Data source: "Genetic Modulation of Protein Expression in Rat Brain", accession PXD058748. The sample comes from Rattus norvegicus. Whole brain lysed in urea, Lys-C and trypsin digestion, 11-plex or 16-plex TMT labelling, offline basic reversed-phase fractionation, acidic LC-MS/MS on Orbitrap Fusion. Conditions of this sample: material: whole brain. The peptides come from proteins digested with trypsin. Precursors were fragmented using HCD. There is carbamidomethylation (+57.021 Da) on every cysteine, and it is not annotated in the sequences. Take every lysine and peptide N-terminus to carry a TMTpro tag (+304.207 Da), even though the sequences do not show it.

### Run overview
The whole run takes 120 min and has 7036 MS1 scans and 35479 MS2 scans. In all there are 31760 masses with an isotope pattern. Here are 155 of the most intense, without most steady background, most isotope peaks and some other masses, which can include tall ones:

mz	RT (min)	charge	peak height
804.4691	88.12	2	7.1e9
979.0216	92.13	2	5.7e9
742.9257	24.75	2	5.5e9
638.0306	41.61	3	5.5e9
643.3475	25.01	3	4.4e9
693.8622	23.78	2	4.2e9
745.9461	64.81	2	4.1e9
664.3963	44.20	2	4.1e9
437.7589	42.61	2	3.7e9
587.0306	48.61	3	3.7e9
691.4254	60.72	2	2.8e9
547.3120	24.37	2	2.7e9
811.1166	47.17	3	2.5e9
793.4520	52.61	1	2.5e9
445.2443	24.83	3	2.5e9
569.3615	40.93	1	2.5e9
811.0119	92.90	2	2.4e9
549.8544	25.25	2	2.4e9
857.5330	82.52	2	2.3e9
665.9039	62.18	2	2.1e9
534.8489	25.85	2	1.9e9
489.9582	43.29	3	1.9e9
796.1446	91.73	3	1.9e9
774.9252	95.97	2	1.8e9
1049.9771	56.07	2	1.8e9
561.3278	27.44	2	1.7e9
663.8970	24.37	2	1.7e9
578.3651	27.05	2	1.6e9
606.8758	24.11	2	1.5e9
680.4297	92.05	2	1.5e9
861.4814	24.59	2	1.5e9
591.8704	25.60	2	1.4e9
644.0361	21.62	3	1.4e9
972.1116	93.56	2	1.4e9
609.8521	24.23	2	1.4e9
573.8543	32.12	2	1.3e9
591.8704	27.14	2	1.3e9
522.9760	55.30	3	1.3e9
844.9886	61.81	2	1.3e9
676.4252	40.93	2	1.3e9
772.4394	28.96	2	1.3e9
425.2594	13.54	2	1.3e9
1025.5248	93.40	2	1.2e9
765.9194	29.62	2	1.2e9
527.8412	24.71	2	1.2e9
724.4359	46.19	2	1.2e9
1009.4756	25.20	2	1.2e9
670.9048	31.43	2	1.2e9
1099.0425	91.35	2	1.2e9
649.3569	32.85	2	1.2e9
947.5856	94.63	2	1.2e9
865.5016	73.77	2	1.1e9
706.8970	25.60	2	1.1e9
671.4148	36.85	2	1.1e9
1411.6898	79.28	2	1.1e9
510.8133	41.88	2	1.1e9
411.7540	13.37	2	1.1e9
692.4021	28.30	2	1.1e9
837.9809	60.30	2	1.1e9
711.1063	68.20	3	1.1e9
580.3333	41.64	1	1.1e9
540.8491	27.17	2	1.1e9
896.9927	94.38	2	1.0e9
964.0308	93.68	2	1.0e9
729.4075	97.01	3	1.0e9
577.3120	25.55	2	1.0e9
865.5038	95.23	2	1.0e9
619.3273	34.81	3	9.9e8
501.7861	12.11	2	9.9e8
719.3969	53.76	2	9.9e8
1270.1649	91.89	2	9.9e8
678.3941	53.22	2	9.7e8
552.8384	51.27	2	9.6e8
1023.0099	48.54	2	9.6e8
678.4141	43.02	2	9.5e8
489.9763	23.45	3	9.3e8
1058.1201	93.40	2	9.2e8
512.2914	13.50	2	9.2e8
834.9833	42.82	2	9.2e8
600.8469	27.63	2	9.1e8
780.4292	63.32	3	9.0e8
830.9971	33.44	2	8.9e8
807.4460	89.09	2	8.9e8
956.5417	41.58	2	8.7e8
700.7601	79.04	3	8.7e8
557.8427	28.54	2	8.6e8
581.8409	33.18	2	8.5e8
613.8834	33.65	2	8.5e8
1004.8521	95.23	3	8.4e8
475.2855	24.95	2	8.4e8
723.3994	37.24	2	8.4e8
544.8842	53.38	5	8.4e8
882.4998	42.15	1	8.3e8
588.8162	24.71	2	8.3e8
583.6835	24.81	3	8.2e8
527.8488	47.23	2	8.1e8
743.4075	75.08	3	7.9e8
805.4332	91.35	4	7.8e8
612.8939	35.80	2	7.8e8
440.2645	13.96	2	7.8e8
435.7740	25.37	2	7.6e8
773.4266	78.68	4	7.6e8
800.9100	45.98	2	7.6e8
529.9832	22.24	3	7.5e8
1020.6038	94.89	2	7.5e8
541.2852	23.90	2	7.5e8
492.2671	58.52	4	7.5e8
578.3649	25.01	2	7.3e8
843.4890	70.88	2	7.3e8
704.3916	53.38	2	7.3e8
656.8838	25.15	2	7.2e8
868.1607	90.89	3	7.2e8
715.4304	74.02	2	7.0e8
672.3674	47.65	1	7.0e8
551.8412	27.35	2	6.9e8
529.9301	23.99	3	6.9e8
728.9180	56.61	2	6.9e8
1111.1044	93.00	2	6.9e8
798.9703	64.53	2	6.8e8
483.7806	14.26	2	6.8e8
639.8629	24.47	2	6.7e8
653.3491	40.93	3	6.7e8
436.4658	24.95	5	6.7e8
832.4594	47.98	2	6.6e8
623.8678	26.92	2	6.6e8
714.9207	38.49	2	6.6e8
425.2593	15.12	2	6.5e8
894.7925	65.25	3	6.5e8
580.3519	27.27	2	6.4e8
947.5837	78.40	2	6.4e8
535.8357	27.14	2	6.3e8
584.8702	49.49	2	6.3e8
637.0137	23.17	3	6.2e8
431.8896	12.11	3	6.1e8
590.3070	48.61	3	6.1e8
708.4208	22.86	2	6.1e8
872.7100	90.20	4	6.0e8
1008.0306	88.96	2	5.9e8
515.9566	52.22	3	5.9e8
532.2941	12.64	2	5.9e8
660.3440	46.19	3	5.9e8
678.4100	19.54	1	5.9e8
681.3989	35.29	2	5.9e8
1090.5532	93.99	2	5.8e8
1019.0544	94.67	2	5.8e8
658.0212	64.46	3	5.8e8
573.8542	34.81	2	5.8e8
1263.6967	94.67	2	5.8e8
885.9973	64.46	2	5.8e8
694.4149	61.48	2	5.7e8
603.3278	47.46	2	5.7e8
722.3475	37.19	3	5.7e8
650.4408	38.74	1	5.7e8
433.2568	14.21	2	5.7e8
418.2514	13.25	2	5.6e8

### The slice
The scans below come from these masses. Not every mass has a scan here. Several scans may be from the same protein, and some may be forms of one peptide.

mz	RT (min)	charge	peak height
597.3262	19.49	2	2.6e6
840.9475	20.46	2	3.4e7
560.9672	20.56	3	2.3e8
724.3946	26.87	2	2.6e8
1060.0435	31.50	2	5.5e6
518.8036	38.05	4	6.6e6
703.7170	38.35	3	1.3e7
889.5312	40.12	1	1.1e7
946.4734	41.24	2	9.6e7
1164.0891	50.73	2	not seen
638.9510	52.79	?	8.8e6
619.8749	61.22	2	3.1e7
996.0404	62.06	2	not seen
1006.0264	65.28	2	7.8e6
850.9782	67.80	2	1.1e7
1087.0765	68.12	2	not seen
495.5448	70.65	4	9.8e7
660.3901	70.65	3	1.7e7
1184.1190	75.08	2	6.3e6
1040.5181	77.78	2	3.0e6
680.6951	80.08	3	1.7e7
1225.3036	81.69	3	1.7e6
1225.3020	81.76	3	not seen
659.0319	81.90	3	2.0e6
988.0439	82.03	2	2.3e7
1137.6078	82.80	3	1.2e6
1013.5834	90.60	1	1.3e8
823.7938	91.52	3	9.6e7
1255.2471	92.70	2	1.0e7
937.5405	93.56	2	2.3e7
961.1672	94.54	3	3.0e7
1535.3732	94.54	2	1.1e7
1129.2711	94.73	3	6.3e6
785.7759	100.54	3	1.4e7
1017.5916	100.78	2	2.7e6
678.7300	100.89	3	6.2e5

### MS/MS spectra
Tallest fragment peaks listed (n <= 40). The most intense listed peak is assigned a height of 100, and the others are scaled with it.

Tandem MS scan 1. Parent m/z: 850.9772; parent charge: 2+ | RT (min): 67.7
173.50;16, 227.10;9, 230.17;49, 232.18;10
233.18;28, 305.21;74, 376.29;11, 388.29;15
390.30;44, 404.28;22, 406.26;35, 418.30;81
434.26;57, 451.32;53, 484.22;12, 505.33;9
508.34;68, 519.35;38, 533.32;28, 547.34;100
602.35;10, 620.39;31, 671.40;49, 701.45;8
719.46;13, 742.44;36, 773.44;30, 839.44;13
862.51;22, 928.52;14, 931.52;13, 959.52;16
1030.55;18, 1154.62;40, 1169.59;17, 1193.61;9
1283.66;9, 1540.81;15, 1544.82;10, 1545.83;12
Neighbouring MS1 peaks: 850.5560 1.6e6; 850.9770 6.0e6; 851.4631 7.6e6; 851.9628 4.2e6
Peak labels:
451.32	y1 +K
862.51	y4 +PWQ
404.28	b1 +V
839.44	b4 +FCQ
376.29	a1
305.21	cleaved tag
Best candidate: VFCQPWQK (0.90)
Protein: Complement factor I (Cfi, Q9WUW3)

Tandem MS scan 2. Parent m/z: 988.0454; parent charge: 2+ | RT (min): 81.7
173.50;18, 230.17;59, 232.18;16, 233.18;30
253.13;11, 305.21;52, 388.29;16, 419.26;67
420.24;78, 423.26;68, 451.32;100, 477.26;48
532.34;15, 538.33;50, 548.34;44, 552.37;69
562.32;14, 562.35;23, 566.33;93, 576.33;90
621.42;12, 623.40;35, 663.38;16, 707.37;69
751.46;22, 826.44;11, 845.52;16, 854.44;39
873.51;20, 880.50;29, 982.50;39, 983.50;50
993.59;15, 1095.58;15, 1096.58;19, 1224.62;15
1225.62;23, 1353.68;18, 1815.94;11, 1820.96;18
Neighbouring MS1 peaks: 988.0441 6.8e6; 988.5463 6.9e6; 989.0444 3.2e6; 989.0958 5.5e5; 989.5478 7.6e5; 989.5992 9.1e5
Peak labels:
451.32	y1 +K
552.37	y2 +T
623.40	y3 +A
751.46	y4 +Q
880.50	y5 +E
993.59	y6 +I
420.24	b1 +D
477.26	b2 +G
576.33	b3 +V
707.37	b4 +M
854.44	b5 +F
982.50	b6 +Q
1095.58	b7 +I
1224.62	b8 +E
548.34	a3
826.44	a5
305.21	cleaved tag
1096.58	b7 M+1
1225.62	b8 M+1
Best candidate: DGVMFQIEQATK (0.99)
Protein: Mammalian ependymin-related protein 1 (Epdr1, Q5XII0)

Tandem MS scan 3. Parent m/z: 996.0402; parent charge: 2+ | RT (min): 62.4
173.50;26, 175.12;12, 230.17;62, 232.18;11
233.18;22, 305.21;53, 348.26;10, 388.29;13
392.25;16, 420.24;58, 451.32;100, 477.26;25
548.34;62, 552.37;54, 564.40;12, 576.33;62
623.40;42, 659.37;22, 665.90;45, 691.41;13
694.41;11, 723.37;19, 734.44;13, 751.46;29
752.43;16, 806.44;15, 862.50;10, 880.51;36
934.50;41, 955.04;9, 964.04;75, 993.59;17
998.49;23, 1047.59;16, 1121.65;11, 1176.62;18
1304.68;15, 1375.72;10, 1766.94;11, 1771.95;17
Relative to scan 2, this peptide measures about 15.99 Da heavier. The peaks in common include that scan's b2, b3, y1, y2, y3, y4, y5 and y6. Shifted by that mass: scan 2's b4 to 723.37, b6 to 998.49.
Peak labels:
451.32	y1 +K
552.37	y2 +T
623.40	y3 +A
751.46	y4 +Q
880.51	y5 +E
993.59	y6 +I
1121.65	y7 +Q
420.24	b1 +D
477.26	b2 +G
576.33	b3 +V
723.37	b4 +M(+15.99)
998.49	b6 +FQ
734.44	y4-NH3
862.50	y5-H2O
659.37	b4-CH4SO
806.44	b5-CH4SO
934.50	b6-CH4SO
1047.59	b7-CH4SO
1176.62	b8-CH4SO
1304.68	b9-CH4SO
1375.72	b10-CH4SO
392.25	a1
548.34	a3
964.04	prec-CH4SO 2+
305.21	cleaved tag
Best candidate: DGVM(+15.99)FQIEQATK (0.99)
Protein: Mammalian ependymin-related protein 1 (Epdr1, Q5XII0)

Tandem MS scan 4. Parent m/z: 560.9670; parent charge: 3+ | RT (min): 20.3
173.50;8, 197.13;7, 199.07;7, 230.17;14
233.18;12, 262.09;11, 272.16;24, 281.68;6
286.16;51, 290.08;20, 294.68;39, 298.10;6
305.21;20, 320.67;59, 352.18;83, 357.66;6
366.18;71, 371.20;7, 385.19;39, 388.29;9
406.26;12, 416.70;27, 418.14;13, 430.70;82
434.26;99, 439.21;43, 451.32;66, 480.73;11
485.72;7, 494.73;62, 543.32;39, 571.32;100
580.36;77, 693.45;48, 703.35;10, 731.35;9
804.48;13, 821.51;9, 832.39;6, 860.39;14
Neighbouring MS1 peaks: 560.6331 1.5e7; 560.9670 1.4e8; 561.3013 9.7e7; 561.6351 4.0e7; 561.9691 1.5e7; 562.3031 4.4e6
Peak labels:
451.32	y1 +K
580.36	y2 +E
693.45	y3 +L
821.51	y4 +Q
434.26	b1 +E
571.32	b2 +H
286.16	b2 2+
731.35	b3 +C
366.18	b3 2+
860.39	b4 +E
430.70	b4 2+
494.73	b5 2+ +Q
281.68	y2-H2O 2+
804.48	y4-NH3
485.72	b5-H2O 2+
406.26	a1
543.32	a2
703.35	a3
832.39	a4
262.09	int CE-CO
290.08	int CE
298.10	int HC
418.14	int CEQ
305.21	cleaved tag
Best candidate: EHCEQLEK (0.99)
Protein: Cytochrome b-c1 complex subunit 6, mitochondrial (Uqcrh, Q5M9I5)

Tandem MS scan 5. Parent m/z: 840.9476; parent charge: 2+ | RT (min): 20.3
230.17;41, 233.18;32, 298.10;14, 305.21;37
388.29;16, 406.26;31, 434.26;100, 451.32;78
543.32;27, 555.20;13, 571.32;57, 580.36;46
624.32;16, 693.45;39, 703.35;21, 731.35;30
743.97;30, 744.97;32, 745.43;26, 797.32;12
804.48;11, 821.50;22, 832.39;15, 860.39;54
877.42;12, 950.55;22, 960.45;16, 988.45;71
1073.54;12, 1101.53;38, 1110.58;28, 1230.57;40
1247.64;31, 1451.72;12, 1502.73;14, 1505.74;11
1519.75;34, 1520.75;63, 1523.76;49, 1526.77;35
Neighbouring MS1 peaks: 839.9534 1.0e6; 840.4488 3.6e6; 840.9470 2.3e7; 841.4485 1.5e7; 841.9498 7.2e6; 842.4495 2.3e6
Same neutral mass as scan 4, in a different charge state and at about the same time. The peaks in common include scan 4's b1, b2, b3, b4, y1, y2, y3 and y4.
Peak labels:
451.32	y1 +K
580.36	y2 +E
693.45	y3 +L
821.50	y4 +Q
950.55	y5 +E
1110.58	y6 +C
1247.64	y7 +H
624.32	y7 2+
434.26	b1 +E
571.32	b2 +H
731.35	b3 +C
860.39	b4 +E
988.45	b5 +Q
1101.53	b6 +L
1230.57	b7 +E
804.48	y4-NH3
406.26	a1
543.32	a2
703.35	a3
832.39	a4
960.45	a5
1073.54	a6
298.10	int HC
555.20	int HCEQ
305.21	cleaved tag
Best candidate: EHCEQLEK (0.99)
Protein: Cytochrome b-c1 complex subunit 6, mitochondrial (Uqcrh, Q5M9I5)

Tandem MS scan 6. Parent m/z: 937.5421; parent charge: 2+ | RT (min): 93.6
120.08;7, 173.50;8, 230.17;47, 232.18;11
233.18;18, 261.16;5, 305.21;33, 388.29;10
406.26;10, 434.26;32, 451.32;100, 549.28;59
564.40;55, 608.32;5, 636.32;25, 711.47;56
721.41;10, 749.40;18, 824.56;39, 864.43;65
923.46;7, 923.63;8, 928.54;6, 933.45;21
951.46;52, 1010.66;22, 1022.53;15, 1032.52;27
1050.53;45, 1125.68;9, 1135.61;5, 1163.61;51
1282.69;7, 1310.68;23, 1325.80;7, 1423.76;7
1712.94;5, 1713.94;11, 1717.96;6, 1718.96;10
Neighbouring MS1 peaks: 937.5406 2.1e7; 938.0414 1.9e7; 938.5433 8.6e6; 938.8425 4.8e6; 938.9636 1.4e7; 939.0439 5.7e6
Peak labels:
451.32	y1 +K
564.40	y2 +L
711.47	y3 +F
824.56	y4 +L
923.63	y5 +V
1010.66	y6 +S
1125.68	y7 +D
1325.80	y9 +SL
434.26	b1 +E
549.28	b2 +D
636.32	b3 +S
749.40	b4 +L
864.43	b5 +D
951.46	b6 +S
1050.53	b7 +V
1163.61	b8 +L
1310.68	b9 +F
1423.76	b10 +L
933.45	b6-H2O
1032.52	b7-H2O
406.26	a1
608.32	a3
721.41	a4
923.46	a6
1022.53	a7
1135.61	a8
1282.69	a9
928.54	prec-H2O 2+
261.16	int LF
120.08	imm(F)
305.21	cleaved tag
Best candidate: EDSLDSVLFLK (0.99)
Protein: Cullin-4B (Cul4b, A6JMK5)

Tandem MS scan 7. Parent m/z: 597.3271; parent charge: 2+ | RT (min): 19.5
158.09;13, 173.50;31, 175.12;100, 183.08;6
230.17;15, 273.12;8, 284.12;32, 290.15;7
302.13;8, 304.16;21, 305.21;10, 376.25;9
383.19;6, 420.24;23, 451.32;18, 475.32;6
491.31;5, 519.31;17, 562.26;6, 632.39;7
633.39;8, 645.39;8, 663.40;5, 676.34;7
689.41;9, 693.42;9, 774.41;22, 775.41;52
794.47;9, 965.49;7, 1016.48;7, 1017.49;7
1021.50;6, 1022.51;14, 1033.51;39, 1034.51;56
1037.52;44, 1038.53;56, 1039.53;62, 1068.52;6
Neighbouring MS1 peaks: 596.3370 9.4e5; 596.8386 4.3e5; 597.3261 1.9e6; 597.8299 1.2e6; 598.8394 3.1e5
Peak labels:
175.12	y1 +R
290.15	y2 +D
562.26	y5 +GSQ
774.41	y7 +VI
420.24	b1 +D
519.31	b2 +V
632.39	b3 +I
689.41	b4 +G
158.09	y1-NH3
273.12	y2-NH3
491.31	a2
305.21	cleaved tag
Best candidate: DVIGSQDR (0.99)
Protein: Ubiquitin carboxyl-terminal hydrolase 54 (Usp54, Q6IE24)

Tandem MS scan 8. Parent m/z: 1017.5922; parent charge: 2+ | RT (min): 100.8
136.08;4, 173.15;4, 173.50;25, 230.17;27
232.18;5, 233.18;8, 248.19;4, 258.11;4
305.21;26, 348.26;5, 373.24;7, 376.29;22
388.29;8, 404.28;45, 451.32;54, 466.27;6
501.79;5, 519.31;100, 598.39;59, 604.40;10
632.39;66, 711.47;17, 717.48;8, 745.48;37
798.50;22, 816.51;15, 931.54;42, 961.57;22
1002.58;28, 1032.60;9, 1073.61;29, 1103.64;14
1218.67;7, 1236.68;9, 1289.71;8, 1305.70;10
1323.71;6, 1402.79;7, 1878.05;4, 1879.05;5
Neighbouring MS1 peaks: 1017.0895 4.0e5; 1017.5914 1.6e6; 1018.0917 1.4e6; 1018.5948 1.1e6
Peak labels:
451.32	y1 +K
598.39	y2 +F
711.47	y3 +I
798.50	y4 +S
961.57	y5 +Y
1032.60	y6 +A
1103.64	y7 +A
1218.67	y8 +D
1289.71	y9 +A
1402.79	y10 +I
404.28	b1 +V
519.31	b2 +D
632.39	b3 +I
745.48	b4 +I
816.51	b5 +A
931.54	b6 +D
1002.58	b7 +A
1073.61	b8 +A
1236.68	b9 +Y
1323.71	b10 +S
1305.70	b10-H2O
376.29	a1
604.40	a3
717.48	a4
258.11	int ADA
136.08	imm(Y)
305.21	cleaved tag
Best candidate: VDIIADAAYSIFK (0.99)
Protein: Hydroxysteroid dehydrogenase-like protein 2 (Hsdl2, Q4V8F9)

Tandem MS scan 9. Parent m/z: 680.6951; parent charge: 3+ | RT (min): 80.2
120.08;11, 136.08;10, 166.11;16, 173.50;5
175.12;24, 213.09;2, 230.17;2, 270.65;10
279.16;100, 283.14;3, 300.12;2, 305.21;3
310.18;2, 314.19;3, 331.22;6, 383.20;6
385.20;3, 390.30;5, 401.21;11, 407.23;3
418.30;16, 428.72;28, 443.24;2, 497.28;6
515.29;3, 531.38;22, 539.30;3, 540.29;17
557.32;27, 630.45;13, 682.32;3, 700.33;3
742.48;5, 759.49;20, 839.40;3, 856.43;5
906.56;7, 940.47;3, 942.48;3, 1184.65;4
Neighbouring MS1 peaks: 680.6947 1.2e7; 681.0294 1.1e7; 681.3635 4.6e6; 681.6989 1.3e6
Peak labels:
175.12	y1 +R
331.22	y2 +R
166.11	y2 2+
557.32	y4 +PE
279.16	y4 2+
385.20	y6 2+ +PD
856.43	y7 +S
428.72	y7 2+
418.30	b1 +L
531.38	b2 +L
630.45	b3 +V
759.49	b4 +E
906.56	b5 +F
1184.65	b7 +YD
314.19	y2-NH3
443.24	y3-NH3
539.30	y4-H2O
540.29	y4-NH3
270.65	y4-NH3 2+
839.40	y7-NH3
390.30	a1
213.09	int PD
300.12	int DSP
383.20	int PER
120.08	imm(F)
136.08	imm(Y)
305.21	cleaved tag
Best candidate: LLVEFYDSPDPERR (0.99)
Protein: 1-acylglycerol-3-phosphate O-acyltransferase 5 (Agpat5, A0ABK0M2Y8)

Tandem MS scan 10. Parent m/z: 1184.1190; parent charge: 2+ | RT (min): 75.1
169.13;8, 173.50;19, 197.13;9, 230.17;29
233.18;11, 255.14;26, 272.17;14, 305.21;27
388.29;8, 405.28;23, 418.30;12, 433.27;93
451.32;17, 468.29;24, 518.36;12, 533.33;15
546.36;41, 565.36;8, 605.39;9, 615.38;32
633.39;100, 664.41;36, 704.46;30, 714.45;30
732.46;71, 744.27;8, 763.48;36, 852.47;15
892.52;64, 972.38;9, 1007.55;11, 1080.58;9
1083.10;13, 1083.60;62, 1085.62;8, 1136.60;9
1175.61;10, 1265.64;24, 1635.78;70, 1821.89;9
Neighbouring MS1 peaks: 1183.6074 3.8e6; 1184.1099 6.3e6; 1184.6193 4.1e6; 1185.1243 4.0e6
Peak labels:
272.17	y2 +PR
468.29	y4 +PV
664.41	y6 +PV
763.48	y7 +V
892.52	y8 +E
1007.55	y9 +D
1136.60	y10 +E
1265.64	y11 +E
1635.78	y15
1821.89	y17 +SV
433.27	b1 +Q
546.36	b2 +L
633.39	b3 +S
732.46	b4 +V
255.14	y2-NH3
615.38	b3-H2O
714.45	b4-H2O
405.28	a1
518.36	a2
605.39	a3
704.46	a4
1175.61	prec-NH3 2+
169.13	int VP-CO
197.13	int VP
305.21	cleaved tag
Best candidate: QLSVPASDEEDEVPVPVPR (0.99)
Protein: ATP-binding cassette sub-family F member 1 (Abcf1, Q6MG08)

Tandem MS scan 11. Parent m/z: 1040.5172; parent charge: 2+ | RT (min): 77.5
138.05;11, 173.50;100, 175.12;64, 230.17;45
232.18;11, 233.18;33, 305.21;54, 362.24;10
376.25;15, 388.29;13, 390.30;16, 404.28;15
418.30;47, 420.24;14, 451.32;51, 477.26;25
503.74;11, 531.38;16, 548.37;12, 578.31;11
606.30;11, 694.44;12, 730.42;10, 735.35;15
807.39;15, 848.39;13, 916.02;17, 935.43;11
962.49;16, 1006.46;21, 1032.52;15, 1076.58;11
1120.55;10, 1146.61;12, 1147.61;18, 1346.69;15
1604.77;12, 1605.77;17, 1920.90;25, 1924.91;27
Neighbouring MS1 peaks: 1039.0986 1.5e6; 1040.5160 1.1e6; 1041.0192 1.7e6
Peak labels:
175.12	y1 +R
730.42	y7
362.24	b1 +G
477.26	b2 +D
606.30	b3 +E
735.35	b4 +E
935.43	b6 +AE
1006.46	b7 +A
578.31	a3
305.21	cleaved tag
Best candidate: GDEEAEALACSANALVR (0.95)
Protein: Solute carrier family 12 member 9 (Slc12a9, Q66HR0)

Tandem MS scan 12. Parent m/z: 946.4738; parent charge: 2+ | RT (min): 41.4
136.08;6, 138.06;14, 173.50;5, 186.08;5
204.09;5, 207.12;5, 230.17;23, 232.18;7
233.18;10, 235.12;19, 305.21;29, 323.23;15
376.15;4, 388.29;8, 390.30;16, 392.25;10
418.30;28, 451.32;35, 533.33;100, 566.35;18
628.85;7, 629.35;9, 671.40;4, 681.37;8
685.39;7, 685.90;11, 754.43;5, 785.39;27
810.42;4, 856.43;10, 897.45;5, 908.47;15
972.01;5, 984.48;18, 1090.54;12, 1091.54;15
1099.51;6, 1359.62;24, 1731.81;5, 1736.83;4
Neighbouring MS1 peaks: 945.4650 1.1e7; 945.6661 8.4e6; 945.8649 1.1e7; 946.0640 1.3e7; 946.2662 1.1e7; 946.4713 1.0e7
Peak labels:
451.32	y1 +K
566.35	y2 +D
681.37	y3 +D
810.42	y4 +E
897.45	y5 +S
984.48	y6 +S
1099.51	y7 +D
1359.62	y9 +PY
418.30	b1 +L
533.33	b2 +D
908.47	b5 +PYD
390.30	a1
376.15	int DPY
136.08	imm(Y)
305.21	cleaved tag
Best candidate: LDPYDSSEDDK (0.99)
Protein: Septin-4 (Septin4, A0A096MJN4)

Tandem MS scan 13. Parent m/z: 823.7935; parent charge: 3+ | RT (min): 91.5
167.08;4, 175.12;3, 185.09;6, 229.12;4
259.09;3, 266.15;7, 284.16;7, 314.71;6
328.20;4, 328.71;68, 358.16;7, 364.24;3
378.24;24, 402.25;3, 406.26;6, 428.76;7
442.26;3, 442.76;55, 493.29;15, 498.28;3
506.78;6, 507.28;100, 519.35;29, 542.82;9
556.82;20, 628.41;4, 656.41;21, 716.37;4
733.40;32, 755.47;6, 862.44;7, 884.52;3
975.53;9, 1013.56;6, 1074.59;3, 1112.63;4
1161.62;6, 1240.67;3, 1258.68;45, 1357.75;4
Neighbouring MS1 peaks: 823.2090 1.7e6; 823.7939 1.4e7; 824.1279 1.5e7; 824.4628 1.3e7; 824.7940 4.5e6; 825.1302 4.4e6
Peak labels:
175.12	y1 +R
402.25	y4 +GLG
733.40	y7 +PSF
862.44	y8 +E
975.53	y9 +I
1074.59	y10 +V
1161.62	y11 +S
1258.68	y12 +P
1357.75	y13 +V
406.26	b1 +T
519.35	b2 +L
656.41	b3 +H
328.71	b3 2+
755.47	b4 +V
378.24	b4 2+
884.52	b5 +E
442.76	b5 2+
1013.56	b6 +E
507.28	b6 2+
1112.63	b7 +V
556.82	b7 2+
716.37	y7-NH3
1240.67	y12-H2O
498.28	b6-H2O 2+
628.41	a3
167.08	int PS-H2O
185.09	int PS
229.12	int VE
259.09	int EE
266.15	int VPS-H2O
284.16	int VPS
358.16	int VEE
Best candidate: TLHVEEVVPSVIEPSFGLGR (0.99)
Protein: Glycine--tRNA ligase (Gars1, Q5I0G4)

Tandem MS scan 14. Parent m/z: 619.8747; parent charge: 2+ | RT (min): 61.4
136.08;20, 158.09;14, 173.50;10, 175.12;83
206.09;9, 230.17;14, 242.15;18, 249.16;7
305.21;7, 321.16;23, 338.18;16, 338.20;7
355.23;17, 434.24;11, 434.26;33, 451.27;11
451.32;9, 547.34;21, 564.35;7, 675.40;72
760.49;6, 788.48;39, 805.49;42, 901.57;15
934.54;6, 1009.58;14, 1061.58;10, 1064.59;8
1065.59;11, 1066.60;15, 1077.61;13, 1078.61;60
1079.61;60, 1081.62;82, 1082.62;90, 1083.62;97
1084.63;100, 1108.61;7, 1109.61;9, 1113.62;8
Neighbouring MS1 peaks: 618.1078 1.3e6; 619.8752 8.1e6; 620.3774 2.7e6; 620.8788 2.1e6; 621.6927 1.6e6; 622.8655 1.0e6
Peak labels:
175.12	y1 +R
338.18	y2 +Y
451.27	y3 +L
564.35	y4 +I
805.49	y6 +LQ
434.26	b1 +E
547.34	b2 +L
675.40	b3 +Q
788.48	b4 +I
901.57	b5 +L
158.09	y1-NH3
321.16	y2-NH3
434.24	y3-NH3
760.49	a4
355.23	int LQI
136.08	imm(Y)
305.21	cleaved tag
Best candidate: ELQILYR (0.99)
Protein: Kv channel-interacting protein 4 (Kcnip4, Q99MG9)

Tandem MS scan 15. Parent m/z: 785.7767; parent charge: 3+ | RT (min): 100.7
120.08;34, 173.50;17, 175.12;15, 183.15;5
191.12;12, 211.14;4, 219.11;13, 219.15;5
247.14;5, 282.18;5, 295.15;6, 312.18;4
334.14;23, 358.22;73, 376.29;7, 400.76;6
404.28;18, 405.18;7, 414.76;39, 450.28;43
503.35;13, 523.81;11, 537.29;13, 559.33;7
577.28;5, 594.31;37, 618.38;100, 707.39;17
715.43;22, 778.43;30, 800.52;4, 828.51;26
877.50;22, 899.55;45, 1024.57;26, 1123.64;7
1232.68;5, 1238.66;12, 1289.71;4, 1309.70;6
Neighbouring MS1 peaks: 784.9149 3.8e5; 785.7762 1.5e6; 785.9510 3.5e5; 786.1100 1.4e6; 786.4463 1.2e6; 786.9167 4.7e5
Peak labels:
175.12	y1 +R
312.18	y2 +H
537.29	y4 +PQ
594.31	y5 +G
707.39	y6 +L
778.43	y7 +A
877.50	y8 +V
1024.57	y9 +F
1123.64	y10 +V
1238.66	y11 +D
1309.70	y12 +A
404.28	b1 +V
503.35	b2 +V
618.38	b3 +D
715.43	b4 +P
828.51	b5 +L
899.55	b6 +A
1232.68	b9 +FAD
295.15	y2-NH3
577.28	y5-NH3
376.29	a1
800.52	a5
183.15	int PL-CO
191.12	int AF-CO
211.14	int PL
219.11	int AF
219.15	int VF-CO
247.14	int VF
282.18	int PLA
334.14	int FAD
405.18	int AFAD
120.08	imm(F)
Best candidate: VVDPLAFADVFVALGPQHR (0.99)
Protein: Hyaluronan and proteoglycan link protein 4 (Hapln4, A0ABK0LGA2)

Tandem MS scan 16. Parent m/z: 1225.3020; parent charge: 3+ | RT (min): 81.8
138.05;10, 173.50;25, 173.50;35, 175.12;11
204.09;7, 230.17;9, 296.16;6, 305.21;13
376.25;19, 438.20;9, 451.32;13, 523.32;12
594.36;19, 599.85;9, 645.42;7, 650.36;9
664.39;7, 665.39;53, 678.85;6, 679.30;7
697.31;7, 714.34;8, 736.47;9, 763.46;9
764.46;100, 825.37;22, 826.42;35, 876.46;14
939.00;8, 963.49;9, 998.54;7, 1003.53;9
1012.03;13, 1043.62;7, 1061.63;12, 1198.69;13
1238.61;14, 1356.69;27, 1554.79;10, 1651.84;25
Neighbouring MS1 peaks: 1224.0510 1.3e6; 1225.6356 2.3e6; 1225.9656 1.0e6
Peak labels:
175.12	y1 +R
650.36	y5
876.46	y7 +PE
963.49	y8 +S
1356.69	y13
678.85	y13 2+
1554.79	y15 +PT
1651.84	y16 +P
826.42	y16 2+
1238.61	y24 2+
376.25	b1 +A
523.32	b2 +F
594.36	b3 +A
665.39	b4 +A
764.46	b5 +V
1061.63	b8 +PTV
1198.69	b9 +H
599.85	b9 2+
1012.03	b17 2+
1043.62	b8-H2O
939.00	b16-H2O 2+
736.47	a5
296.16	int PPT
438.20	int PPEN
305.21	cleaved tag
Best candidate: AFAAVPTVHPPENSATQPPTPGPAASPEQLSFR (0.90)
Protein: Scribble planar cell polarity protein (Scrib, A0ABK0LKA1)

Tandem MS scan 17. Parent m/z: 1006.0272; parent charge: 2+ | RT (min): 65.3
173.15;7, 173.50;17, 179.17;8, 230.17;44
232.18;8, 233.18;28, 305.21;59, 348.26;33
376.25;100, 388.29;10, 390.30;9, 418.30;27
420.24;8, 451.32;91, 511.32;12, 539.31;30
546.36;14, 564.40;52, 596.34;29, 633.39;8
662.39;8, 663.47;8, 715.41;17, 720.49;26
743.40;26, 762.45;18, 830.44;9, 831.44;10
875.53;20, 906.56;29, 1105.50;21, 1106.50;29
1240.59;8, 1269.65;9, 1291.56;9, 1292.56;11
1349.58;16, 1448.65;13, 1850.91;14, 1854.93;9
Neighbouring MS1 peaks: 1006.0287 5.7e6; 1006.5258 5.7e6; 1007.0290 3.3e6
Peak labels:
451.32	y1 +K
564.40	y2 +L
663.47	y3 +V
720.49	y4 +G
906.56	y6 +GE
376.25	b1 +A
539.31	b2 +Y
596.34	b3 +G
743.40	b4 +F
830.44	b5 +S
1105.50	b7 +CD
1291.56	b9 +GE
348.26	a1
511.32	a2
715.41	a4
305.21	cleaved tag
831.44	b5 M+1
1106.50	b7 M+1
1292.56	b9 M+1
Best candidate: AYGFSCDGEGVLK (0.99)
Protein: Protein C10 (Grcc10, A6ILJ7)

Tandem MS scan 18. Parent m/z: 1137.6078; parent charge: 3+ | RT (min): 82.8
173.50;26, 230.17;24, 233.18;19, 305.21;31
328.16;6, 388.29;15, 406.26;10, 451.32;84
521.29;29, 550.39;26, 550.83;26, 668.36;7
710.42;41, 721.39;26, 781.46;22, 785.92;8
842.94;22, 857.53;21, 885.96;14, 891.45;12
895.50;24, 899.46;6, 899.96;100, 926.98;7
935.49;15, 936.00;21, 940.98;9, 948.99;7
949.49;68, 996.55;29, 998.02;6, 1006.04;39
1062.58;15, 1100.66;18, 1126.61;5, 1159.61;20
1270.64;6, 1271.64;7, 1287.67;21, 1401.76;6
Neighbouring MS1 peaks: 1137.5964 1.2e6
Peak labels:
451.32	y1 +K
550.39	y2 +V
710.42	y3 +C
781.46	y4 +A
895.50	y5 +N
996.55	y6 +T
1159.61	y7 +Y
1287.67	y8 +Q
406.26	b1 +T
521.29	b2 +D
668.36	b3 +F
1100.66	b4 +K
550.83	b4 2+
721.39	b7 2+ +PED
785.92	b8 2+ +E
842.94	b9 2+ +N
899.96	b10 2+ +N
949.49	b11 2+ +V
1006.04	b12 2+ +L
1062.58	b13 2+ +I
1126.61	b14 2+ +Q
1270.64	y8-NH3
891.45	b10-NH3 2+
940.98	b11-NH3 2+
328.16	int NNV
305.21	cleaved tag
1271.64	y8-NH3 M+1
Best candidate: TDFKPEDENNVLIQYTNACVK (0.99)
Protein: Exocyst complex component 5 (Exoc5, P97878)

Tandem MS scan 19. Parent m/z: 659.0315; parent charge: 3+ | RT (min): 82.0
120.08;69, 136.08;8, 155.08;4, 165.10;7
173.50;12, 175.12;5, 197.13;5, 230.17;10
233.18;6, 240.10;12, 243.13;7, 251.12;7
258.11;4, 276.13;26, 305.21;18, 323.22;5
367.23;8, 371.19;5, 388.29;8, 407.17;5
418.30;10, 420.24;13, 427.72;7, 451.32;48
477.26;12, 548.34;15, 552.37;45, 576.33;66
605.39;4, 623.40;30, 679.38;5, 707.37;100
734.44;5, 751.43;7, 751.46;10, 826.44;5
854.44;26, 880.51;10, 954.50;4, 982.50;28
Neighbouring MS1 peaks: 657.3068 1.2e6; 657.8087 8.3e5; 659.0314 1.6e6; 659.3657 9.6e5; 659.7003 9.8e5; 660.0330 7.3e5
The same neutral mass as scan 2, in a different charge state and at about the same time. Shared peaks include scan 2's b4, b5, b6, y1, y2, y3, y4 and y5.
Peak labels:
451.32	y1 +K
552.37	y2 +T
623.40	y3 +A
751.46	y4 +Q
880.51	y5 +E
420.24	b1 +D
477.26	b2 +G
576.33	b3 +V
707.37	b4 +M
854.44	b5 +F
982.50	b6 +Q
605.39	y3-H2O
734.44	y4-NH3
367.23	y4-H2O 2+
548.34	a3
679.38	a4
826.44	a5
954.50	a6
240.10	int EQ-H2O
243.13	int IE
258.11	int EQ
276.13	int FQ
371.19	int QIE
407.17	int MFQ
120.08	imm(F)
305.21	cleaved tag
Best candidate: DGVMFQIEQATK (0.99)
Protein: Mammalian ependymin-related protein 1 (Epdr1, Q5XII0)

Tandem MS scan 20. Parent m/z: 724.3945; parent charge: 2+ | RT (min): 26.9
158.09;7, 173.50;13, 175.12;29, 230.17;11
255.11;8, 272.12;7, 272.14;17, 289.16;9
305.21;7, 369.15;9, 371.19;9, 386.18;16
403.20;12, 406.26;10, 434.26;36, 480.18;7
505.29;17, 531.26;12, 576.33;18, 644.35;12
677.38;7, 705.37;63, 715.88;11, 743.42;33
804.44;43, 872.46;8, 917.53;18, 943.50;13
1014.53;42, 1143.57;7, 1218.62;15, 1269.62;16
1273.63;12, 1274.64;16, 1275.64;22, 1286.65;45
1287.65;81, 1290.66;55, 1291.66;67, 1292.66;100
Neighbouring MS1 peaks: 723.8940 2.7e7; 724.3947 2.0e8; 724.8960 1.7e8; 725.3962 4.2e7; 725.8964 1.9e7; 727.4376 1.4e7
Peak labels:
175.12	y1 +R
289.16	y2 +N
403.20	y3 +N
531.26	y4 +Q
644.35	y5 +L
743.42	y6 +V
872.46	y7 +E
943.50	y8 +A
1014.53	y9 +A
434.26	b1 +E
505.29	b2 +A
576.33	b3 +A
705.37	b4 +E
804.44	b5 +V
917.53	b6 +L
158.09	y1-NH3
272.14	y2-NH3
386.18	y3-NH3
406.26	a1
677.38	a4
715.88	prec-NH3 2+
272.12	int AAE
371.19	int AAEV
305.21	cleaved tag
Best candidate: EAAEVLQNNR (0.99)
Protein: Charged multivesicular body protein 2A (Ube2m, A0A8I5ZYZ8)

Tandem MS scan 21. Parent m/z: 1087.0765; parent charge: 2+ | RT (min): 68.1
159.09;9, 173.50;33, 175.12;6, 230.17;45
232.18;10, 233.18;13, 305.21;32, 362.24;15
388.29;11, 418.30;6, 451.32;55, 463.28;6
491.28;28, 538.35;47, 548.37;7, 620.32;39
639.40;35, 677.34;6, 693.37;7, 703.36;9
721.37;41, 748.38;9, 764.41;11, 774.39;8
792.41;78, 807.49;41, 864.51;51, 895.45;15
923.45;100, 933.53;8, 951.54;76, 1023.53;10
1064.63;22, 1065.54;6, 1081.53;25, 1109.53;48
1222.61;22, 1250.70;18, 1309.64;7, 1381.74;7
Peak labels:
451.32	y1 +K
538.35	y2 +S
639.40	y3 +T
807.49	y5 +PA
864.51	y6 +G
951.54	y7 +S
1064.63	y8 +I
1250.70	y9 +W
1381.74	y10 +M
362.24	b1 +G
491.28	b2 +E
620.32	b3 +E
721.37	b4 +T
792.41	b5 +A
923.45	b6 +M
1109.53	b7 +W
1222.61	b8 +I
1309.64	b9 +S
933.53	y7-H2O
703.36	b4-H2O
774.39	b5-H2O
463.28	a2
693.37	a4
764.41	a5
895.45	a6
1081.53	a7
159.09	imm(W)
305.21	cleaved tag
Best candidate: GEETAMWISGPATSK (0.99)
Protein: cAMP and cAMP-inhibited cGMP 3',5'-cyclic phosphodiesterase 10A (Pde10a, Q9QYJ6)

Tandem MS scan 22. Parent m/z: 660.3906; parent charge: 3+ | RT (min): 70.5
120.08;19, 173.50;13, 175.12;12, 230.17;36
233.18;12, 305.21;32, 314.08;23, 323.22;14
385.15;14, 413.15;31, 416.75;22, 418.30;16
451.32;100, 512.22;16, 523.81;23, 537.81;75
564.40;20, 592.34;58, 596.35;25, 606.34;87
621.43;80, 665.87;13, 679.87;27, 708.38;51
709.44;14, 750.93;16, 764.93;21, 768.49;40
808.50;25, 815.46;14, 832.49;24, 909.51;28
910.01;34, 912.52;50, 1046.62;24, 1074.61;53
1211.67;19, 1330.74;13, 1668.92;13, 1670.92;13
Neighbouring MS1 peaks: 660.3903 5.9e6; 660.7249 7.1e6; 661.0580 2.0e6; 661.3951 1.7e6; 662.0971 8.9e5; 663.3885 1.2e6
Peak labels:
451.32	y1 +K
564.40	y2 +I
621.43	y3 +G
768.49	y4 +F
418.30	b1 +I
832.49	b4 +REE
416.75	b4 2+
1074.61	b6 +IE
537.81	b6 2+
1211.67	b7 +H
606.34	b7 2+
679.87	b8 2+ +F
708.38	b9 2+ +G
764.93	b10 2+ +I
815.46	b4-NH3
1046.62	a6
120.08	imm(F)
305.21	cleaved tag
Best candidate: IREEIEHFGIK (0.99)
Protein: Septin-4 (Septin4, A0A096MJN4)

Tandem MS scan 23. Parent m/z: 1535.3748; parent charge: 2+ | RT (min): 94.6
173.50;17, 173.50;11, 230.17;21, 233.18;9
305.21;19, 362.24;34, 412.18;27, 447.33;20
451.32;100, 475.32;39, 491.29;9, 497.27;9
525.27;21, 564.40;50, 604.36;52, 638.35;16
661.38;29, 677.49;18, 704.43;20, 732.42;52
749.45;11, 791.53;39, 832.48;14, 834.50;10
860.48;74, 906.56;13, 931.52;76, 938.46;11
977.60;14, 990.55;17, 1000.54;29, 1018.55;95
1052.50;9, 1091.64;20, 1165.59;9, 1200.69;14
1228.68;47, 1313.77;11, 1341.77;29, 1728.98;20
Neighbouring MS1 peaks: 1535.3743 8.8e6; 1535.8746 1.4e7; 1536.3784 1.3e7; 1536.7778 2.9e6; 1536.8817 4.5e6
Peak labels:
451.32	y1 +K
564.40	y2 +I
677.49	y3 +I
791.53	y4 +N
906.56	y5 +D
977.60	y6 +A
1091.64	y7 +N
1728.98	y14
362.24	b1 +G
475.32	b2 +I
604.36	b3 +E
661.38	b4 +G
732.42	b5 +A
860.48	b6 +Q
931.52	b7 +A
1018.55	b8 +S
1228.68	b10 +PL
1341.77	b11 +I
1000.54	b8-H2O
447.33	a2
704.43	a5
832.48	a6
990.55	a8
1200.69	a10
1313.77	a11
412.18	int PGAGE
525.27	int PGAGEI
305.21	cleaved tag
Best candidate: GIEGAQASPLIPGAGEIINADNIIK (0.99)
Protein: ATP-binding cassette sub-family D member 3 (Abcd3, P16970)

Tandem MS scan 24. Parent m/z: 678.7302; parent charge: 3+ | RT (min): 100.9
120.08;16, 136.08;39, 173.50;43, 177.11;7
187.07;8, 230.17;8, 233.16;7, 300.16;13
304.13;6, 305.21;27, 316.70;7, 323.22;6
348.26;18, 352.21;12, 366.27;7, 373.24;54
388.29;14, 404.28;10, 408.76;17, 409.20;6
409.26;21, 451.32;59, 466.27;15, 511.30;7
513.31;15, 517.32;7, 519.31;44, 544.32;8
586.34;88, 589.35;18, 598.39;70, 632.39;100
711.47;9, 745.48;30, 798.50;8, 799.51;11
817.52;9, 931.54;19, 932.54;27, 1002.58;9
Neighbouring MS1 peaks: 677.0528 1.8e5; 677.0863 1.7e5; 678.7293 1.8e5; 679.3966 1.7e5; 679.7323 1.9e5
Same neutral mass as scan 8, at another charge and at about the same time. Recurring here: that scan's b3, b4, b6, b7, y1, y2, y3 and y4.
Peak labels:
451.32	y1 +K
598.39	y2 +F
711.47	y3 +I
798.50	y4 +S
404.28	b1 +V
519.31	b2 +D
632.39	b3 +I
745.48	b4 +I
931.54	b6 +AD
1002.58	b7 +A
187.07	int AD
300.16	int IAD
120.08	imm(F)
136.08	imm(Y)
305.21	cleaved tag
Best candidate: VDIIADAAYSIFK (0.99)
Protein: Hydroxysteroid dehydrogenase-like protein 2 (Hsdl2, Q4V8F9)

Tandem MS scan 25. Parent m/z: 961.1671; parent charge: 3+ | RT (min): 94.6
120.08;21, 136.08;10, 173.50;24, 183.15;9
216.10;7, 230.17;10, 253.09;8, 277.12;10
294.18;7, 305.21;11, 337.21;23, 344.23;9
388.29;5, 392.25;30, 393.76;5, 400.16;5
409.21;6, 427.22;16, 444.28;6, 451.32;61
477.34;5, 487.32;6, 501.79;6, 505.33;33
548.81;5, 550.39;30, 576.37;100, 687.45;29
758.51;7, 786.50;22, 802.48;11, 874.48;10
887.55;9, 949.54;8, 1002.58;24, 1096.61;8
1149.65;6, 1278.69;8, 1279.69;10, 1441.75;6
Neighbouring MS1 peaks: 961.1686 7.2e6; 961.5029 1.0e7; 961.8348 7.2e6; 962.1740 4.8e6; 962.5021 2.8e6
Peak labels:
451.32	y1 +K
550.39	y2 +V
687.45	y3 +H
344.23	y3 2+
802.48	y4 +D
949.54	y5 +F
1096.61	y6 +F
548.81	y6 2+
392.25	b1 +S
505.33	b2 +I
576.37	b3 +A
786.50	b5 +PI
887.55	b6 +T
1002.58	b7 +D
1149.65	b8 +F
1278.69	b9 +E
1441.75	b10 +Y
487.32	b2-H2O
477.34	a2
758.51	a5
216.10	int SQ
253.09	int DH
277.12	int FE
400.16	int FDH
427.22	int PITD
120.08	imm(F)
136.08	imm(Y)
305.21	cleaved tag
1279.69	b9 M+1
Best candidate: SIAPITDFEYSQEFFDHVK (0.99)
Protein: Guanine nucleotide-binding protein G(olf) subunit alpha (Gnal, P38406)

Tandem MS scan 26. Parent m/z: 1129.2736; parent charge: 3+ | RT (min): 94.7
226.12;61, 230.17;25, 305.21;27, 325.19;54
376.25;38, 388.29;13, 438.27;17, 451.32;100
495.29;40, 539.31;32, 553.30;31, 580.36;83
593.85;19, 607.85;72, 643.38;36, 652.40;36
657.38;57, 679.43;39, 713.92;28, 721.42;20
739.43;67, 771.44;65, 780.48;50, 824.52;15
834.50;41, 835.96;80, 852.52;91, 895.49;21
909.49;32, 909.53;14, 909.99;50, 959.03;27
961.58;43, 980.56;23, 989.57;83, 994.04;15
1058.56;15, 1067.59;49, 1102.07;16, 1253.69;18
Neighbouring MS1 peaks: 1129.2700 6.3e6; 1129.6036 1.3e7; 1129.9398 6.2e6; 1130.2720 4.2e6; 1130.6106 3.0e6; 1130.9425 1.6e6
Peak labels:
451.32	y1 +K
580.36	y2 +E
679.43	y3 +V
780.48	y4 +T
909.53	y5 +E
980.56	y6 +A
1067.59	y7 +S
1253.69	y9 +SV
376.25	b1 +A
539.31	b2 +Y
652.40	b3 +L
739.43	b4 +S
852.52	b5 +L
989.57	b6 +H
495.29	b6 2+
607.85	b8 2+ +PQ
657.38	b9 2+ +V
713.92	b10 2+ +L
771.44	b11 2+ +D
835.96	b12 2+ +E
909.49	b13 2+ +F
959.03	b14 2+ +V
721.42	b4-H2O
834.50	b5-H2O
1058.56	b16-NH3 2+
1102.07	b17-NH3 2+
824.52	a5
961.58	a6
226.12	int PQ
325.19	int PQV
438.27	int PQVL
553.30	int PQVLD
305.21	cleaved tag
909.99	b13 2+ M+1
Best candidate: AYLSLHPQVLDEFVSESVSAETVEK (0.99)
Protein: cAMP and cAMP-inhibited cGMP 3',5'-cyclic phosphodiesterase 10A (Pde10a, Q9QYJ6)

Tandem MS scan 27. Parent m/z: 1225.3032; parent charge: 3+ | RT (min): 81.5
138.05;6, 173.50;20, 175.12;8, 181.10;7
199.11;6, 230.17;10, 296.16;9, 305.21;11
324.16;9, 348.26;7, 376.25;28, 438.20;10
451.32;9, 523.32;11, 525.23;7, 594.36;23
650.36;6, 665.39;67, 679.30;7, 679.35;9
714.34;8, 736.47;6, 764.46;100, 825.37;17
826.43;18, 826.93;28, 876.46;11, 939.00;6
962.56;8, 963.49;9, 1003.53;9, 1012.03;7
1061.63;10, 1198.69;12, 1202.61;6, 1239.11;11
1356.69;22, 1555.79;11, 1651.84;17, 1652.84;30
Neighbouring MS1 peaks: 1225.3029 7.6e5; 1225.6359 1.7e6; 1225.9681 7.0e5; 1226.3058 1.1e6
The same precursor as scan 16 and at about the same time. Shared peaks include that scan's b17 2+, y1, y5, y7, y8, y13, y16 and y16 2+.
Peak labels:
175.12	y1 +R
650.36	y5
876.46	y7 +PE
963.49	y8 +S
1202.61	y11 +PAA
1356.69	y13 +PG
1651.84	y16 +PPT
826.43	y16 2+
376.25	b1 +A
523.32	b2 +F
594.36	b3 +A
665.39	b4 +A
764.46	b5 +V
962.56	b7 +PT
1061.63	b8 +V
1198.69	b9 +H
1012.03	b17 2+
939.00	b16-H2O 2+
1003.53	b17-NH3 2+
348.26	a1
736.47	a5
181.10	int PT-H2O
199.11	int PT
296.16	int PPT
324.16	int PPE
438.20	int PPEN
525.23	int PPENS
305.21	cleaved tag
826.93	y16 2+ M+1
1652.84	y16 M+1
Best candidate: AFAAVPTVHPPENSATQPPTPGPAASPEQLSFR (0.90)
Protein: Scribble planar cell polarity protein (Scrib, A0ABK0LKA1)

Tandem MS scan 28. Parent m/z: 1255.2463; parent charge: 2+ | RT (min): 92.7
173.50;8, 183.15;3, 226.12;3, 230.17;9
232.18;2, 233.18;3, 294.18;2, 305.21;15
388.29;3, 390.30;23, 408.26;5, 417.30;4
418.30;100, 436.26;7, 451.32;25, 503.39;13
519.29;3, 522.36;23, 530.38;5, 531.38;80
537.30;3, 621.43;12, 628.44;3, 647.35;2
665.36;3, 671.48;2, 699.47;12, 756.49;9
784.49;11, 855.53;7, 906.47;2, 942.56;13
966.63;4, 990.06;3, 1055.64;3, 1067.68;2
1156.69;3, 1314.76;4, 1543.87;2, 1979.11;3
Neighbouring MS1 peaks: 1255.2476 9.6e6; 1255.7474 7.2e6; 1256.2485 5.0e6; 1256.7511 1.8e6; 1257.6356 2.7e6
Peak labels:
451.32	y1 +K
522.36	y2 +A
621.43	y3 +V
784.49	y4 +Y
855.53	y5 +A
942.56	y6 +S
1055.64	y7 +I
1156.69	y8 +T
1314.76	y10 +GT
1543.87	y12 +TQ
1979.11	y17
990.06	y17 2+
418.30	b1 +L
531.38	b2 +I
628.44	b3 +P
699.47	b4 +A
756.49	b5 +G
966.63	b7 +PI
1067.68	b8 +T
390.30	a1
503.39	a2
671.48	a4
226.12	int PAG
436.26	int PAGPI
537.30	int PAGPIT
305.21	cleaved tag
Best candidate: LIPAGPITQGTTISAYVAK (0.99)
Protein: cAMP and cAMP-inhibited cGMP 3',5'-cyclic phosphodiesterase 10A (Pde10a, Q9QYJ6)

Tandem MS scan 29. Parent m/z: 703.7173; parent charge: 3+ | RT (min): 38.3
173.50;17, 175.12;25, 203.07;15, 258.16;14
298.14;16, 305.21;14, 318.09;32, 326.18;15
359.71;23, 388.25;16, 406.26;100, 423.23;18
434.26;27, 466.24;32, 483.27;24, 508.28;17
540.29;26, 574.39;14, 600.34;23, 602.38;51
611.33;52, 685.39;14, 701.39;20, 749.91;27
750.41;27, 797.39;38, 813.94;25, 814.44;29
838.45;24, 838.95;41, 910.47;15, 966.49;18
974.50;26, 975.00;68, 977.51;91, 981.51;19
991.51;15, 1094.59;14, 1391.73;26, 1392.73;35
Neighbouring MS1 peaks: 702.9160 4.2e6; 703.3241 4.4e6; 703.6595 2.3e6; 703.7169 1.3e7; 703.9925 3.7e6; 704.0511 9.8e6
Peak labels:
175.12	y1 +R
483.27	y5
540.29	y6 +G
611.33	y7 +A
797.39	y9 +GE
910.47	y10 +L
981.51	y11 +A
1094.59	y12 +L
1391.73	y15 +PAE
838.45	y17 2+ +QR
434.26	b1 +E
359.71	b3 2+ +QR
508.28	b6 2+ +PAE
600.34	b8 2+ +LA
685.39	b10 2+ +LG
749.91	b11 2+ +E
813.94	b13 2+ +AG
466.24	y5-NH3
701.39	b3-NH3
406.26	a1
298.14	int PAE
305.21	cleaved tag
750.41	b11 2+ M+1
814.44	b13 2+ M+1
838.95	y17 2+ M+1
1392.73	y15 M+1
Best candidate: EQRPAELALGEAGPPGGR (0.99)
Protein: RCG45278, isoform CRA_a (Jcad, A6K9F8)

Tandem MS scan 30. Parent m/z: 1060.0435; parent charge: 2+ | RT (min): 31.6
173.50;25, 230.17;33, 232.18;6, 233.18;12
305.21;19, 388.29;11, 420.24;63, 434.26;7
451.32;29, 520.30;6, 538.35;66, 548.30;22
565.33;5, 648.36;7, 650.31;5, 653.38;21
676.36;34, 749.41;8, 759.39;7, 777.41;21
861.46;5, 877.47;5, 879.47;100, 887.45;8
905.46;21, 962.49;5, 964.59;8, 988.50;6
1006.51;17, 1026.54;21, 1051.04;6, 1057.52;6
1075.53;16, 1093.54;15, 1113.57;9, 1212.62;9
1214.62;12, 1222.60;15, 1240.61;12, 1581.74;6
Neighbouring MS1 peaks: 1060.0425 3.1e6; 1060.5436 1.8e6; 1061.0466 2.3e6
Peak labels:
451.32	y1 +K
538.35	y2 +S
653.38	y3 +D
879.47	y5 +PE
1026.54	y6 +F
1113.57	y7 +S
1214.62	y8 +T
420.24	b1 +D
548.30	b2 +Q
676.36	b3 +Q
777.41	b4 +T
905.46	b5 +Q
1006.51	b6 +T
1093.54	b7 +S
1240.61	b8 +F
1581.74	b11 +PED
861.46	y5-H2O
759.39	b4-H2O
887.45	b5-H2O
988.50	b6-H2O
1075.53	b7-H2O
1222.60	b8-H2O
520.30	a2
648.36	a3
749.41	a4
877.47	a5
1212.62	a8
1051.04	prec-H2O 2+
305.21	cleaved tag
Best candidate: DQQTQTSFPEDSK (0.99)
Protein: RCG45278, isoform CRA_a (Jcad, A6K9F8)

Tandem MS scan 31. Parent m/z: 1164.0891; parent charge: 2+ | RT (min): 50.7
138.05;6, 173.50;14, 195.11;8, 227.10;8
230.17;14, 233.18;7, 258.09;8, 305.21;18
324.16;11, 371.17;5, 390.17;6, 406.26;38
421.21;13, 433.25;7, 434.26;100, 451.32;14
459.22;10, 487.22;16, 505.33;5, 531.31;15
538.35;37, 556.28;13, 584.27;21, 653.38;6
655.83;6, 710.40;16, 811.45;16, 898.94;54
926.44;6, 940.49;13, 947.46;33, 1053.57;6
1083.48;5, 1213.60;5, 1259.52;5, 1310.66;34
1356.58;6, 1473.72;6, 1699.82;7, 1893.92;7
Peak labels:
451.32	y1 +K
538.35	y2 +S
653.38	y3 +D
710.40	y4 +G
811.45	y5 +T
940.49	y6 +E
1053.57	y7 +I
1213.60	y8 +C
1310.66	y9 +P
655.83	y9 2+
1473.72	y10 +Y
1699.82	y12 +PE
898.94	y13 2+ +P
1893.92	y14 +P
947.46	y14 2+
434.26	b1 +E
531.31	b2 +P
406.26	a1
195.11	int PP
227.10	int PE
258.09	int PC
324.16	int PPE
371.17	int PCI
390.17	int PEY
421.21	int PPPE
487.22	int PPEY
584.27	int PPPEY
305.21	cleaved tag
Best candidate: EPPPEYPCIETGDSK (0.99)
Protein: Protein N-terminal glutamine amidohydrolase (Ntaq1, Q5BJV9)

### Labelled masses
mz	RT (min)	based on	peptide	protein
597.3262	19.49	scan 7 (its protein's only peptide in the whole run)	DVIGSQDR	Usp54 (rests on one peptide)
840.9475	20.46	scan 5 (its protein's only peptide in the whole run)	EHCEQLEK	Uqcrh (rests on one peptide)
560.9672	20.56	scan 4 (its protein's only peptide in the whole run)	EHCEQLEK	Uqcrh (rests on one peptide)
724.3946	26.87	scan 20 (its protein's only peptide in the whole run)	EAAEVLQNNR	Ube2m (rests on one peptide)
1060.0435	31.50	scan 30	DQQTQTSFPEDSK	Jcad
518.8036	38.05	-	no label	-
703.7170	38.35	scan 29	EQRPAELALGEAGPPGGR	Jcad
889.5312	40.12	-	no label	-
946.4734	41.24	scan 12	LDPYDSSEDDK	Septin4
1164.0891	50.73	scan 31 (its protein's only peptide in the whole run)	EPPPEYPCIETGDSK	Ntaq1 (rests on one peptide)
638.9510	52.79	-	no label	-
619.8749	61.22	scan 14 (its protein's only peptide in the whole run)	ELQILYR	Kcnip4 (rests on one peptide)
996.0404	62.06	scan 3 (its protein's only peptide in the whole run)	DGVM(+15.99)FQIEQATK	Epdr1 (rests on one peptide)
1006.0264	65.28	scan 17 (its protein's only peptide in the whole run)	AYGFSCDGEGVLK	Grcc10 (rests on one peptide)
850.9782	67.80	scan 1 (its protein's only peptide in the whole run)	VFCQPWQK	Cfi (rests on one peptide)
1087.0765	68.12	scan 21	GEETAMWISGPATSK	Pde10a
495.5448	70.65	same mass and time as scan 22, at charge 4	IREEIEHFGIK	Septin4
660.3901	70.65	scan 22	IREEIEHFGIK	Septin4
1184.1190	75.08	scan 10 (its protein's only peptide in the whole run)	QLSVPASDEEDEVPVPVPR	Abcf1 (rests on one peptide)
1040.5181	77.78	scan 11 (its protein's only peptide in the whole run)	GDEEAEALACSANALVR	Slc12a9 (rests on one peptide)
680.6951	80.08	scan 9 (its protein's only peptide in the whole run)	LLVEFYDSPDPERR	Agpat5 (rests on one peptide)
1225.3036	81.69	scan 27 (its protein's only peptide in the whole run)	AFAAVPTVHPPENSATQPPTPGPAASPEQLSFR	Scrib (rests on one peptide)
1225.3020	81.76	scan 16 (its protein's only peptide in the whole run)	AFAAVPTVHPPENSATQPPTPGPAASPEQLSFR	Scrib (rests on one peptide)
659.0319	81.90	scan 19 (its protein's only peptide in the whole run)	DGVMFQIEQATK	Epdr1 (rests on one peptide)
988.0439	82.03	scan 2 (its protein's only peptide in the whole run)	DGVMFQIEQATK	Epdr1 (rests on one peptide)
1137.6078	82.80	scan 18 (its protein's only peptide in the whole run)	TDFKPEDENNVLIQYTNACVK	Exoc5 (rests on one peptide)
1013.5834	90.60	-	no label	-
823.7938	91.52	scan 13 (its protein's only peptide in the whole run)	TLHVEEVVPSVIEPSFGLGR	Gars1 (rests on one peptide)
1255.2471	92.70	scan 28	LIPAGPITQGTTISAYVAK	Pde10a
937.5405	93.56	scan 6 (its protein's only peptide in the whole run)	EDSLDSVLFLK	Cul4b (rests on one peptide)
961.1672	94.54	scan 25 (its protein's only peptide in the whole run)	SIAPITDFEYSQEFFDHVK	Gnal (rests on one peptide)
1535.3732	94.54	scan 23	GIEGAQASPLIPGAGEIINADNIIK	Abcd3
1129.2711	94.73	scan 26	AYLSLHPQVLDEFVSESVSAETVEK	Pde10a
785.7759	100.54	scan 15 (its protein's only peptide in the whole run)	VVDPLAFADVFVALGPQHR	Hapln4 (rests on one peptide)
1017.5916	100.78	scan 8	VDIIADAAYSIFK	Hsdl2
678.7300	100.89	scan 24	VDIIADAAYSIFK	Hsdl2

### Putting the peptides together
- Scans 12 and 22: 2 peptides of Septin-4 (Septin4, A0A096MJN4). These scans cover residues 93-103 and 287-297 of its 459 residues.
- Scans 21, 26 and 28: 3 peptides of cAMP and cAMP-inhibited cGMP 3',5'-cyclic phosphodiesterase 10A (Pde10a, Q9QYJ6). These scans cover residues 31-55, 149-167 and 768-782 of its 794 residues.
- Scans 29 and 30: 2 peptides of RCG45278, isoform CRA_a (Jcad, A6K9F8). These scans cover residues 696-708 and 887-904 of its 1331 residues.